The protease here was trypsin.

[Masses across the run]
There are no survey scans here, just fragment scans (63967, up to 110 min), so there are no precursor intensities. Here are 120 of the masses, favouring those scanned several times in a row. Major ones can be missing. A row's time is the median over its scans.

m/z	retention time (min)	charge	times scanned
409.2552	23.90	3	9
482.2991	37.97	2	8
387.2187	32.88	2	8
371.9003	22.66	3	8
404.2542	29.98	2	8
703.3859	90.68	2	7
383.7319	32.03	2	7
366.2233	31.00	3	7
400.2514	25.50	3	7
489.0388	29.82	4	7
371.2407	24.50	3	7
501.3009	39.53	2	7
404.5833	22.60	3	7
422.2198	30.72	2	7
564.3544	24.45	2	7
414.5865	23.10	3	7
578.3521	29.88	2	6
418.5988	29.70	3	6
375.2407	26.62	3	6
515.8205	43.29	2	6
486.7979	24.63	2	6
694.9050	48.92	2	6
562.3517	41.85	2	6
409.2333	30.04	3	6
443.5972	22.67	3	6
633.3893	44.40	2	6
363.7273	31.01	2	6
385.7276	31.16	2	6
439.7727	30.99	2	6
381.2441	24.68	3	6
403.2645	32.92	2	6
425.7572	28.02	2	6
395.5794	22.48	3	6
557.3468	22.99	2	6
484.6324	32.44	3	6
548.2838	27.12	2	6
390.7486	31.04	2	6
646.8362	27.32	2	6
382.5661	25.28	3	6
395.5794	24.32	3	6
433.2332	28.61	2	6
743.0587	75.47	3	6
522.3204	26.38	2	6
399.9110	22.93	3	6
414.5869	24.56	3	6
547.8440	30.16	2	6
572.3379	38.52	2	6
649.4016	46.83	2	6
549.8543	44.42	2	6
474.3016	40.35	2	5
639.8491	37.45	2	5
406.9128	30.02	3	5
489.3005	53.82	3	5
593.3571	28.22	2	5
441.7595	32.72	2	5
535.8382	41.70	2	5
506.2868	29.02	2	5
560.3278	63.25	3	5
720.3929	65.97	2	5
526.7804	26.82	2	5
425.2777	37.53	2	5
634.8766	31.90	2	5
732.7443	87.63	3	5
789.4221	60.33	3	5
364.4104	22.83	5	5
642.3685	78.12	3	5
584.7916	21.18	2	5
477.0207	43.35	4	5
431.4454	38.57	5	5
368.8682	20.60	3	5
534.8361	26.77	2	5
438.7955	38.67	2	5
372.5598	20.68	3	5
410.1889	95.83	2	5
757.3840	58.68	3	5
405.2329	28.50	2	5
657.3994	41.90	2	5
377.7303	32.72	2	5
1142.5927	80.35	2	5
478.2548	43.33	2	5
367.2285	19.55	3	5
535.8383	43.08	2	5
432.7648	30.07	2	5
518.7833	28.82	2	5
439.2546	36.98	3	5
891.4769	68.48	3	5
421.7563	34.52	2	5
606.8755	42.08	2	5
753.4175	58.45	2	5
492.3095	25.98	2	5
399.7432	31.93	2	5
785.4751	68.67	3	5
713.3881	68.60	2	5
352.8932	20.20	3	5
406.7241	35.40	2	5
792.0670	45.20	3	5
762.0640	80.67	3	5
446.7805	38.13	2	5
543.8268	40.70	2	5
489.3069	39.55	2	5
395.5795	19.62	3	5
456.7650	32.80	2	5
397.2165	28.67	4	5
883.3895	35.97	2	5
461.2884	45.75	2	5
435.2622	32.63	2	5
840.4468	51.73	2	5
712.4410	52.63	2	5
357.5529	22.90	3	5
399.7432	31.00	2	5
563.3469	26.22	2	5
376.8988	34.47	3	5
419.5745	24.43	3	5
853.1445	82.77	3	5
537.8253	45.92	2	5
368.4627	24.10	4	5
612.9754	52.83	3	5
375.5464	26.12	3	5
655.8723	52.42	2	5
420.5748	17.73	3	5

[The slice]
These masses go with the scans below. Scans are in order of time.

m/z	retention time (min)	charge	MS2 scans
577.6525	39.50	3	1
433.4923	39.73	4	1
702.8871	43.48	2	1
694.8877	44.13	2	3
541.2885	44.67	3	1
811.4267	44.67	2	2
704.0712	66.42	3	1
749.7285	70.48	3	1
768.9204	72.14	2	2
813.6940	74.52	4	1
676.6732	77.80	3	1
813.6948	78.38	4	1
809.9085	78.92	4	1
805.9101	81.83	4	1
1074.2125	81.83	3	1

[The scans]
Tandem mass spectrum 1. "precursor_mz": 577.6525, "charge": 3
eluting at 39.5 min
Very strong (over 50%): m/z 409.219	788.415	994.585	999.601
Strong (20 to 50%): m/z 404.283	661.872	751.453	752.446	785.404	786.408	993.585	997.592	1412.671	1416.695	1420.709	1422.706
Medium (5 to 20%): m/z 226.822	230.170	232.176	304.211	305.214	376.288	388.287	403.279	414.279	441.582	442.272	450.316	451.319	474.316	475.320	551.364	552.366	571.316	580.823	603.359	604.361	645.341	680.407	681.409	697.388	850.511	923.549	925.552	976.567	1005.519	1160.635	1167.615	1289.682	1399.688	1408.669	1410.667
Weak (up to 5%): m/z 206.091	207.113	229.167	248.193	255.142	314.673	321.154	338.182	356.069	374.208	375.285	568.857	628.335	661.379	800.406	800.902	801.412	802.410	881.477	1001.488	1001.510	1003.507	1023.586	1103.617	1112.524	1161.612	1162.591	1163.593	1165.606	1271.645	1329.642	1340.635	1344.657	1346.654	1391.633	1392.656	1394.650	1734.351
Fragment annotation:
m/z 338.18: y2
m/z 409.22: y3
m/z 1103.62: y6
m/z 1160.64: y7
m/z 580.82: y7(2+)
m/z 1289.68: y8
m/z 645.34: y8(2+)
m/z 442.27: b1
m/z 571.32: b2
m/z 628.34: b3
m/z 314.67: b3(2+)
m/z 604.36: b5(2+)
m/z 661.87: b6(2+)
m/z 697.39: b7(2+)
m/z 321.15: y2-NH3
m/z 414.28: a1
m/z 305.21: tag ion
Proposed sequence: [TMTpro]-HEGFK[TMTpro]DAYR, 99%

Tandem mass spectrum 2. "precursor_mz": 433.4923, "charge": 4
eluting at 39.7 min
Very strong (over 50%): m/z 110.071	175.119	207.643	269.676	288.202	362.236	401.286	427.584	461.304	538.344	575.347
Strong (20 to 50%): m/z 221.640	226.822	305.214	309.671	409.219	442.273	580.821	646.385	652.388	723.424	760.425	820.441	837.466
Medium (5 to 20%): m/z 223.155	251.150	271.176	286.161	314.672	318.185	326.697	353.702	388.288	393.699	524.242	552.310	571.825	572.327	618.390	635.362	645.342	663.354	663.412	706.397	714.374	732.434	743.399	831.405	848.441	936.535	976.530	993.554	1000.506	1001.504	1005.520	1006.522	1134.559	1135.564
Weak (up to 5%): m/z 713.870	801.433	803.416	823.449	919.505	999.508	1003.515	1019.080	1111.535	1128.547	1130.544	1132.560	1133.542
Same neutral mass as scan 1, in a different charge state and at about the same time. Shared peaks include that scan's b1, b3(2+), y3, y7(2+) and y8(2+).
Fragment annotation:
m/z 175.12: y1
m/z 409.22: y3
m/z 524.24: y4
m/z 552.31: y6(2+)
m/z 580.82: y7(2+)
m/z 645.34: y8(2+)
m/z 442.27: b1
m/z 221.64: b1(2+)
m/z 286.16: b2(2+)
m/z 314.67: b3(2+)
m/z 110.07: imm. H
m/z 305.21: tag ion
Proposed sequence: [TMTpro]-HEGFK[TMTpro]DAYR, 99%
Probable co-eluting peptide: [TMTpro]-GVNANHIIR [z=3] - y2 288.20, y3 401.29, b2 461.30, y4 538.34, b3 575.35, b4 646.39, y5 652.39, y6 723.42, b5 760.43, y7 837.47, y8 936.54

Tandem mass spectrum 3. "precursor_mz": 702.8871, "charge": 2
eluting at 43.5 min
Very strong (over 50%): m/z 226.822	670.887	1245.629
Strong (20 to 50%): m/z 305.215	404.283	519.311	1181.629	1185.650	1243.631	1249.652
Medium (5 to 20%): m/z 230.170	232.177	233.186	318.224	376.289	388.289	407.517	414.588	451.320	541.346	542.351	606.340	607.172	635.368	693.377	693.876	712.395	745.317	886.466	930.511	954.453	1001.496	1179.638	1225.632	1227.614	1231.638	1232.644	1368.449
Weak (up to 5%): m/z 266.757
Fragment annotation:
m/z 451.32: y1
m/z 712.40: y3
m/z 886.47: y5
m/z 1001.50: y6
m/z 404.28: b1
m/z 519.31: b2
m/z 606.34: b3
m/z 693.38: b4
m/z 954.45: b6
m/z 376.29: a1
m/z 670.89: p-CH4SO(2+)
m/z 693.88: p-H2O(2+)
m/z 305.22: tag ion
Proposed sequence: [TMTpro]-VDSSM[Oxidation]NK[TMTpro], 99%

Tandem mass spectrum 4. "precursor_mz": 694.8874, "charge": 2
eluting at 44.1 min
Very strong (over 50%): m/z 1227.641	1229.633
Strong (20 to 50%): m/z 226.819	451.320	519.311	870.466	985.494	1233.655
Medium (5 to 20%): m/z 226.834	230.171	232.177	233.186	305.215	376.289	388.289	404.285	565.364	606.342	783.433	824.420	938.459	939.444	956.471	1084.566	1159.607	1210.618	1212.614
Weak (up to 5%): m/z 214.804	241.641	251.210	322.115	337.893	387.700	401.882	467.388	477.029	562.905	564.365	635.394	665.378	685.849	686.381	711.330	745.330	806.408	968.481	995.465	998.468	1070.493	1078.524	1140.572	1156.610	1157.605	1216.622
Compared with scan 3, this peptide measures about 16.00 Da lighter. Recurring here: that scan's b1, b2, b3 and y1. Moved by the same mass: that scan's b6 to 938.46, y5 to 870.47, y6 to 985.49.
Fragment annotation:
m/z 451.32: y1
m/z 565.36: y2
m/z 783.43: y4
m/z 870.47: y5
m/z 985.49: y6
m/z 404.29: b1
m/z 519.31: b2
m/z 606.34: b3
m/z 824.42: b5
m/z 938.46: b6
m/z 806.41: b5-H2O
m/z 376.29: a1
m/z 686.38: p-NH3(2+)
m/z 305.22: tag ion
Proposed sequence: [TMTpro]-VDSSMNK[TMTpro], 98%

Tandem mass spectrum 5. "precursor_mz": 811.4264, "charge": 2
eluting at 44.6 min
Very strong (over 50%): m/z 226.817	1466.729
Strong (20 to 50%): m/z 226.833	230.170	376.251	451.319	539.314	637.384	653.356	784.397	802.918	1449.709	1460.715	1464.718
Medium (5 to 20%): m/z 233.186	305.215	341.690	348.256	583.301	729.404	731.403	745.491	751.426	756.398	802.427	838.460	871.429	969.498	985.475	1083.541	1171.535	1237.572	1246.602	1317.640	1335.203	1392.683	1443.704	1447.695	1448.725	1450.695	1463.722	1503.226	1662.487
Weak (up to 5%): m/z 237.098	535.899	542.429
Fragment annotation:
m/z 451.32: y1
m/z 637.38: y3
m/z 751.43: y4
m/z 838.46: y5
m/z 969.50: y6
m/z 1083.54: y7
m/z 1246.60: y8
m/z 376.25: b1
m/z 539.31: b2
m/z 653.36: b3
m/z 784.40: b4
m/z 871.43: b5
m/z 985.48: b6
m/z 1171.54: b8
m/z 348.26: a1
m/z 756.40: a4
m/z 802.43: p-H2O(2+)
m/z 802.92: p-NH3(2+)
m/z 305.22: tag ion
Proposed sequence: [TMTpro]-AYNMSNGEK[TMTpro], 99%

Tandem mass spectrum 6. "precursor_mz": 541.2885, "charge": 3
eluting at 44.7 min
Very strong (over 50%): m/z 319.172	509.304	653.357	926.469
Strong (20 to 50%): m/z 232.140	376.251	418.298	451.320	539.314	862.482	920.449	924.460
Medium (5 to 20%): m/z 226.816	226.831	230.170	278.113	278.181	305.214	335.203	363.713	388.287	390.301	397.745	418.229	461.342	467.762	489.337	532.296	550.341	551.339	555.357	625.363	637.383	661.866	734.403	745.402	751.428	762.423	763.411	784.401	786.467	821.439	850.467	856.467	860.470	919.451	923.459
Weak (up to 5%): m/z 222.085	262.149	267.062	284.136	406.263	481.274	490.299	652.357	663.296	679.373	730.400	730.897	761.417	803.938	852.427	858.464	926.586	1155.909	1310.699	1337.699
The same neutral mass as scan 5, in a different charge state and at about the same time. Shared peaks include that scan's b1, b2, b3, b4, y1, y3 and y4.
Fragment annotation:
m/z 451.32: y1
m/z 637.38: y3
m/z 751.43: y4
m/z 376.25: b1
m/z 539.31: b2
m/z 653.36: b3
m/z 784.40: b4
m/z 734.40: y4-NH3
m/z 821.44: y5-NH3
m/z 625.36: a3
m/z 305.21: tag ion
Proposed sequence: [TMTpro]-AYNMSNGEK[TMTpro], 99%

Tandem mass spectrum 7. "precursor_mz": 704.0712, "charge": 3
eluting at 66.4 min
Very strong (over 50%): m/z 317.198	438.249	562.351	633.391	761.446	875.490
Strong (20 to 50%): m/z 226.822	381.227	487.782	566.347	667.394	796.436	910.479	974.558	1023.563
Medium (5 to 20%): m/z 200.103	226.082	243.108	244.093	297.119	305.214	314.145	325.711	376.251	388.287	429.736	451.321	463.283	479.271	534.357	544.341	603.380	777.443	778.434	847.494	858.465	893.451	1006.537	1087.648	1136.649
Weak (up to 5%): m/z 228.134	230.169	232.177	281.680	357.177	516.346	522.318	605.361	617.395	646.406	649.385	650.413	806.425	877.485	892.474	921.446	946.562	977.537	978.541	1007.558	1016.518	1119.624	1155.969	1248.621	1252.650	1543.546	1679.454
Fragment annotation:
m/z 566.35: y2
m/z 667.39: y3
m/z 796.44: y4
m/z 910.48: y5
m/z 1023.56: y6
m/z 1136.65: y7
m/z 376.25: b1
m/z 463.28: b2
m/z 562.35: b3
m/z 633.39: b4
m/z 761.45: b5
m/z 875.49: b6
m/z 974.56: b7
m/z 1087.65: b8
m/z 649.39: y3-H2O
m/z 892.47: y5-H2O
m/z 893.45: y5-NH3
m/z 1006.54: y6-NH3
m/z 1119.62: y7-NH3
m/z 544.34: b3-H2O
m/z 858.47: b6-NH3
m/z 534.36: a3
m/z 847.49: a6
m/z 946.56: a7
m/z 200.10: internal AQ
m/z 226.08: internal NE-H2O
m/z 228.13: internal LN
m/z 243.11: internal QN
m/z 244.09: internal NE
m/z 314.15: internal AQN
m/z 357.18: internal LNE
m/z 777.44: internal NETK[TMTpro]
m/z 305.21: tag ion
Proposed sequence: [TMTpro]-ASVAQNVILNETK[TMTpro]D, 99%

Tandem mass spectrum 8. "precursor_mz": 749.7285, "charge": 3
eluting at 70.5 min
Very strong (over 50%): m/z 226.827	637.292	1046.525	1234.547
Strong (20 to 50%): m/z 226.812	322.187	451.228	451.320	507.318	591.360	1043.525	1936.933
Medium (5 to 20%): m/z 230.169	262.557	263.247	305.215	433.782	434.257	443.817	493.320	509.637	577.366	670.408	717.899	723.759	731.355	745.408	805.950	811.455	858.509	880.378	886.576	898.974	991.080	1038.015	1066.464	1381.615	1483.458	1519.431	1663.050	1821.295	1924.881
Fragment annotation:
m/z 322.19: y2
m/z 451.23: y3
m/z 637.29: y5
m/z 880.38: y7
m/z 1066.46: y8
m/z 1234.55: y10
m/z 1381.62: y11
m/z 434.26: b1
m/z 433.78: b2(2+)
m/z 507.32: b3(2+)
m/z 591.36: b5(2+)
m/z 805.95: b8(2+)
m/z 898.97: b10(2+)
m/z 305.22: tag ion
Proposed sequence: [TMTpro]-EK[TMTpro]FPAWQDADEFR, 99%

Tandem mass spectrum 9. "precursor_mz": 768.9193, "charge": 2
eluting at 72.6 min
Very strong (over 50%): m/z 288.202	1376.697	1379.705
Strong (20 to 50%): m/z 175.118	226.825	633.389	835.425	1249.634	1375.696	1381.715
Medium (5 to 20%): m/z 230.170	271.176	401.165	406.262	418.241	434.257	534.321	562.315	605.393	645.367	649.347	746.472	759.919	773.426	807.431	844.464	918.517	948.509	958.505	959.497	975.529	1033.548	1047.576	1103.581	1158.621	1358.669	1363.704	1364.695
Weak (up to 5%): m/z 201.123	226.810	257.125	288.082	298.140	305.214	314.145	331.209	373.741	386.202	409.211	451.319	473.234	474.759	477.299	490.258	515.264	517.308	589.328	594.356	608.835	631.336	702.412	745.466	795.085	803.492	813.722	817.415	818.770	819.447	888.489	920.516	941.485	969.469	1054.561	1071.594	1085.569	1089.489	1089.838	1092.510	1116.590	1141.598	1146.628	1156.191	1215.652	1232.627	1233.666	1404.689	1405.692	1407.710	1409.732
Fragment annotation:
m/z 175.12: y1
m/z 288.20: y2
m/z 490.26: y4
m/z 589.33: y5
m/z 702.41: y6
m/z 888.49: y7
m/z 975.53: y8
m/z 1103.58: y9
m/z 434.26: b1
m/z 562.32: b2
m/z 649.35: b3
m/z 835.43: b4
m/z 948.51: b5
m/z 1047.58: b6
m/z 1249.63: b8
m/z 271.18: y2-NH3
m/z 386.20: y3-NH3
m/z 473.23: y4-NH3
m/z 958.51: y8-NH3
m/z 1085.57: y9-H2O
m/z 631.34: b3-H2O
m/z 817.42: b4-H2O
m/z 1116.59: b7-H2O
m/z 406.26: a1
m/z 534.32: a2
m/z 807.43: a4
m/z 920.52: a5
m/z 759.92: p-H2O(2+)
m/z 515.26: internal QSWL
m/z 305.21: tag ion
Proposed sequence: [TMTpro]-EQSWLVSDLR, 99%

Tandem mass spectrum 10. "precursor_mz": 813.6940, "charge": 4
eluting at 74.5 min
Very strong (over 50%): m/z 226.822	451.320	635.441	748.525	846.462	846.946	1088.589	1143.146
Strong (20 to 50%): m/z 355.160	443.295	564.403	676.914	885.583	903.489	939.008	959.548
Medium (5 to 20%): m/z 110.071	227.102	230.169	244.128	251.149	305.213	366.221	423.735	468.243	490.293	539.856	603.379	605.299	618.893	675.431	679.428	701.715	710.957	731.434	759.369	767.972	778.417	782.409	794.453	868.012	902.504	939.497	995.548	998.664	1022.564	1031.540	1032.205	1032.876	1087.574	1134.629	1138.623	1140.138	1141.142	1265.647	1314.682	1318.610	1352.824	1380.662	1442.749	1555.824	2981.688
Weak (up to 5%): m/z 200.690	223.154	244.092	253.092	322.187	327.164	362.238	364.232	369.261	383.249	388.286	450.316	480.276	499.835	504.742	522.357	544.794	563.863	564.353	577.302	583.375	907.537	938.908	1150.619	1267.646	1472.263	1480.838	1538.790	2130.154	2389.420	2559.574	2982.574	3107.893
Fragment annotation:
m/z 451.32: y1
m/z 564.40: y2
m/z 679.43: y3
m/z 794.45: y4
m/z 907.54: y5
m/z 1022.56: y6
m/z 1150.62: y8
m/z 1265.65: y9
m/z 1380.66: y10
m/z 759.37: y11(2+)
m/z 369.26: b1(2+)
m/z 539.86: b4(2+)
m/z 583.38: b5(2+)
m/z 618.89: b6(2+)
m/z 675.43: b7(2+)
m/z 710.96: b8(2+)
m/z 767.97: b9(2+)
m/z 868.01: b11(2+)
m/z 782.41: b17(3+)
m/z 110.07: imm. H
m/z 305.21: tag ion
Proposed sequence: [TMTpro]-K[TMTpro]VLESAIANAEHN[Deamidated]DGADIDDLK[TMTpro], 99%

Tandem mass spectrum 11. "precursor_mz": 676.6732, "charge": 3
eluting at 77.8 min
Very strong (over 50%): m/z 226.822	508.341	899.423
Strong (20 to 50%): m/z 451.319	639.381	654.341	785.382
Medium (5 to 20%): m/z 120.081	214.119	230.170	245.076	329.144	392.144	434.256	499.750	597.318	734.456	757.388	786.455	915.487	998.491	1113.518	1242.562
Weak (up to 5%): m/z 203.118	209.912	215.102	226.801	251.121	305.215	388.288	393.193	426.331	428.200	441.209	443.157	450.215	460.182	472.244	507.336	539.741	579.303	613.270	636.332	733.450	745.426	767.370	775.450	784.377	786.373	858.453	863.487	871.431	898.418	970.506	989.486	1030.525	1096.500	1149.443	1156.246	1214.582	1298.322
Fragment annotation:
m/z 451.32: y1
m/z 508.34: y2
m/z 639.38: y3
m/z 786.46: y4
m/z 915.49: y5
m/z 1030.53: y6
m/z 434.26: b1
m/z 597.32: b2
m/z 654.34: b3
m/z 785.38: b4
m/z 899.42: b5
m/z 998.49: b6
m/z 1113.52: b7
m/z 1242.56: b8
m/z 579.30: b2-H2O
m/z 636.33: b3-H2O
m/z 767.37: b4-H2O
m/z 1096.50: b7-NH3
m/z 757.39: a4
m/z 871.43: a5
m/z 214.12: internal NV
m/z 215.10: internal VD
m/z 245.08: internal DE
m/z 329.14: internal NVD
m/z 392.14: internal DEF
m/z 460.18: internal MNVD
m/z 120.08: imm. F
m/z 305.22: tag ion
Proposed sequence: [TMTpro]-EYGMNVDEFMGK[TMTpro], 99%

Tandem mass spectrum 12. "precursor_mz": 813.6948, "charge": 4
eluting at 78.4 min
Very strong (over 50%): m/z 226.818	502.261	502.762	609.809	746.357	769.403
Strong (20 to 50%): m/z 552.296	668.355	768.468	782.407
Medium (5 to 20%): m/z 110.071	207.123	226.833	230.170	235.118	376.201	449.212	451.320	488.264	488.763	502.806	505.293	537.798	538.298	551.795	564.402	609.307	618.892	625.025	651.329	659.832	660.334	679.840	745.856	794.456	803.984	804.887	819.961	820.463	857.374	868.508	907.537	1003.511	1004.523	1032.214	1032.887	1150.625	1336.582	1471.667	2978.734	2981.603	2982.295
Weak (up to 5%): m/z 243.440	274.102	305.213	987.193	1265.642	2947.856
Same precursor as scan 10, but 4 min later. A modification may sit on another residue here, which would move the fragments between the two sites. Shared peaks include scan 10's b6(2+), b17(3+), y1, y2, y4, y5, y8 and y9.
Fragment annotation:
m/z 451.32: y1
m/z 564.40: y2
m/z 794.46: y4
m/z 907.54: y5
m/z 1150.63: y8
m/z 1265.64: y9
m/z 618.89: b6(2+)
m/z 768.47: b9(2+)
m/z 803.98: b10(2+)
m/z 868.51: b11(2+)
m/z 625.03: b12(3+)
m/z 782.41: b17(3+)
m/z 538.30: y7-H2O(2+)
m/z 110.07: imm. H
m/z 305.21: tag ion
Proposed sequence: [TMTpro]-K[TMTpro]VLESAIAN[Deamidated]AEHNDGADIDDLK[TMTpro], 95%

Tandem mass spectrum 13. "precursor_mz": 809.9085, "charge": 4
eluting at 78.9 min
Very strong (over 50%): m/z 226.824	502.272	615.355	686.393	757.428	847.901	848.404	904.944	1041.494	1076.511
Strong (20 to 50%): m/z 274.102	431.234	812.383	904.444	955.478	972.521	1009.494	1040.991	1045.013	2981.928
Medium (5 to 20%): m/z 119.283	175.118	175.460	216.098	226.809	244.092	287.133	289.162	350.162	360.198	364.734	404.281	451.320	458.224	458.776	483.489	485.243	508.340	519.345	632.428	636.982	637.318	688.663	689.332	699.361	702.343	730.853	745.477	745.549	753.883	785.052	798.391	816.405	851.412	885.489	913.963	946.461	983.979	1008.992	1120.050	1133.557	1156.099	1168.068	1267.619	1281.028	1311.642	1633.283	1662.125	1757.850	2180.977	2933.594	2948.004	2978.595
Fragment annotation:
m/z 175.12: y1
m/z 289.16: y2
m/z 360.20: y3
m/z 431.23: y4
m/z 502.27: y5
m/z 615.36: y6
m/z 686.39: y7
m/z 757.43: y8
m/z 885.49: y9
m/z 972.52: y10
m/z 519.35: b2
m/z 632.43: b3
m/z 702.34: b9(2+)
m/z 730.85: b10(2+)
m/z 812.38: b11(2+)
m/z 847.90: b12(2+)
m/z 904.44: b13(2+)
m/z 1040.99: b16(2+)
m/z 1076.51: b17(2+)
m/z 1311.64: b22(2+)
m/z 485.24: y5-NH3
m/z 946.46: b14-NH3(2+)
m/z 216.10: internal SQ
m/z 244.09: internal QD
m/z 274.10: internal TGD
m/z 287.13: internal SQA
m/z 848.40: b12(2+) M+1
m/z 904.94: b13(2+) M+1
m/z 1041.49: b16(2+) M+1
Proposed sequence: [TMTpro]-TLLM[Oxidation]DEQDHGYALTGDALSQAAIAAANR, 99%

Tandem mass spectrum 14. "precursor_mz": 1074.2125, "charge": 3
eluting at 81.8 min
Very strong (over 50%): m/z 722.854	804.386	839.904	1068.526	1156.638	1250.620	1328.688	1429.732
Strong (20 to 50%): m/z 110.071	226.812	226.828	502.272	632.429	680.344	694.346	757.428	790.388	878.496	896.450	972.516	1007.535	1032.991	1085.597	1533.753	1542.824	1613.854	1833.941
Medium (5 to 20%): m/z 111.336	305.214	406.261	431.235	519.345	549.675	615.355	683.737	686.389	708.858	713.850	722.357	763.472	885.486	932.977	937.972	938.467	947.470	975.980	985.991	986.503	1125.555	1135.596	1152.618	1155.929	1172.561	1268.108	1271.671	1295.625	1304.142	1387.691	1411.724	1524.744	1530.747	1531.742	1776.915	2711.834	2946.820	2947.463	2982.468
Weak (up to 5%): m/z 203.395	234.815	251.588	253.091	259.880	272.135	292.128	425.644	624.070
Relative to scan 13, this peptide measures about 15.99 Da lighter. Shared peaks include scan 13's b3, y4, y5, y6, y7, y8, y9 and y10. Shifted by that mass, divided by the ion's charge: scan 13's b9(2+) to 694.35, b10(2+) to 722.85, b11(2+) to 804.39, b12(2+) to 839.90, b13(2+) to 896.45.
Fragment annotation:
m/z 431.24: y4
m/z 502.27: y5
m/z 615.36: y6
m/z 686.39: y7
m/z 757.43: y8
m/z 885.49: y9
m/z 972.52: y10
m/z 1085.60: y11
m/z 1156.64: y12
m/z 1271.67: y13
m/z 1328.69: y14
m/z 1429.73: y15
m/z 1542.82: y16
m/z 1613.85: y17
m/z 1776.92: y18
m/z 1833.94: y19
m/z 406.26: b1
m/z 519.35: b2
m/z 632.43: b3
m/z 763.47: b4
m/z 878.50: b5
m/z 1007.54: b6
m/z 1135.60: b7
m/z 1250.62: b8
m/z 1387.69: b9
m/z 694.35: b9(2+)
m/z 722.85: b10(2+)
m/z 804.39: b11(2+)
m/z 839.90: b12(2+)
m/z 896.45: b13(2+)
m/z 1032.99: b16(2+)
m/z 1268.11: b21(2+)
m/z 272.14: y2-NH3
m/z 1411.72: y15-H2O
m/z 713.85: b10-H2O(2+)
m/z 937.97: b14-H2O(2+)
m/z 938.47: b14-NH3(2+)
m/z 253.09: internal DH
m/z 292.13: internal GYA
m/z 110.07: imm. H
m/z 305.21: tag ion
Proposed sequence: [TMTpro]-TLLMDEQDHGYALTGDALSQAAIAAANR, 99%

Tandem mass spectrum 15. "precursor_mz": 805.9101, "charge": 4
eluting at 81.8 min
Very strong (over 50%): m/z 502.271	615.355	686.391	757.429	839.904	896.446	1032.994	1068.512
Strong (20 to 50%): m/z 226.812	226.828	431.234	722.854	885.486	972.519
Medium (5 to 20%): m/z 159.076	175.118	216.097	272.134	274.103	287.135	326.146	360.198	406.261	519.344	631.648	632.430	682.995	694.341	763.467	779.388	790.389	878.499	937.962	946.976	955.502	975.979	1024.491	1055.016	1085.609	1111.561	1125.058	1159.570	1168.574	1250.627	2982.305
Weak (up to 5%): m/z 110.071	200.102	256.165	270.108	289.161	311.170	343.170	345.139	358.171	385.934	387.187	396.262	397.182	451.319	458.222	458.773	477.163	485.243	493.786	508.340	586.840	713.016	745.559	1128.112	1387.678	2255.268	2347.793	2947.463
Same neutral mass as scan 14, at another charge and at about the same time. The peaks in common include scan 14's y4, y5, y6, y7, y8, y9, y10 and y11.
Fragment annotation:
m/z 175.12: y1
m/z 289.16: y2
m/z 360.20: y3
m/z 431.23: y4
m/z 502.27: y5
m/z 615.36: y6
m/z 686.39: y7
m/z 757.43: y8
m/z 885.49: y9
m/z 972.52: y10
m/z 1085.61: y11
m/z 406.26: b1
m/z 519.34: b2
m/z 632.43: b3
m/z 763.47: b4
m/z 878.50: b5
m/z 1250.63: b8
m/z 1387.68: b9
m/z 694.34: b9(2+)
m/z 722.85: b10(2+)
m/z 839.90: b12(2+)
m/z 896.45: b13(2+)
m/z 946.98: b14(2+)
m/z 1032.99: b16(2+)
m/z 1068.51: b17(2+)
m/z 1125.06: b18(2+)
m/z 1168.57: b19(2+)
m/z 272.13: y2-NH3
m/z 343.17: y3-NH3
m/z 485.24: y5-NH3
m/z 937.96: b14-H2O(2+)
m/z 1159.57: b19-H2O(2+)
m/z 159.08: internal TG
m/z 200.10: internal QA
m/z 216.10: internal SQ
m/z 256.17: internal AAI
m/z 274.10: internal TGD
m/z 287.14: internal SQA
m/z 345.14: internal TGDA
m/z 358.17: internal SQAA
m/z 387.19: internal LTGD
m/z 110.07: imm. H
Proposed sequence: [TMTpro]-TLLMDEQDHGYALTGDALSQAAIAAANR, 99%

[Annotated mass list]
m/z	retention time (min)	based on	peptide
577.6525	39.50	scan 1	[TMTpro]-HEGFK[TMTpro]DAYR
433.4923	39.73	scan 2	[TMTpro]-HEGFK[TMTpro]DAYR
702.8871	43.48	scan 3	[TMTpro]-VDSSM[Oxidation]NK[TMTpro]
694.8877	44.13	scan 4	[TMTpro]-VDSSMNK[TMTpro]
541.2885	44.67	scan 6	[TMTpro]-AYNMSNGEK[TMTpro]
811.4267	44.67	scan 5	[TMTpro]-AYNMSNGEK[TMTpro]
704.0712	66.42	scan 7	[TMTpro]-ASVAQNVILNETK[TMTpro]D
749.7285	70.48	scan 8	[TMTpro]-EK[TMTpro]FPAWQDADEFR
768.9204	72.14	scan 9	[TMTpro]-EQSWLVSDLR
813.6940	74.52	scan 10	[TMTpro]-K[TMTpro]VLESAIANAEHN[Deamidated]DGADIDDLK[TMTpro]
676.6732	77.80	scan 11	[TMTpro]-EYGMNVDEFMGK[TMTpro]
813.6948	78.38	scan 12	[TMTpro]-K[TMTpro]VLESAIAN[Deamidated]AEHNDGADIDDLK[TMTpro]
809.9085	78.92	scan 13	[TMTpro]-TLLM[Oxidation]DEQDHGYALTGDALSQAAIAAANR
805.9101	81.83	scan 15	[TMTpro]-TLLMDEQDHGYALTGDALSQAAIAAANR
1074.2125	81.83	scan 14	[TMTpro]-TLLMDEQDHGYALTGDALSQAAIAAANR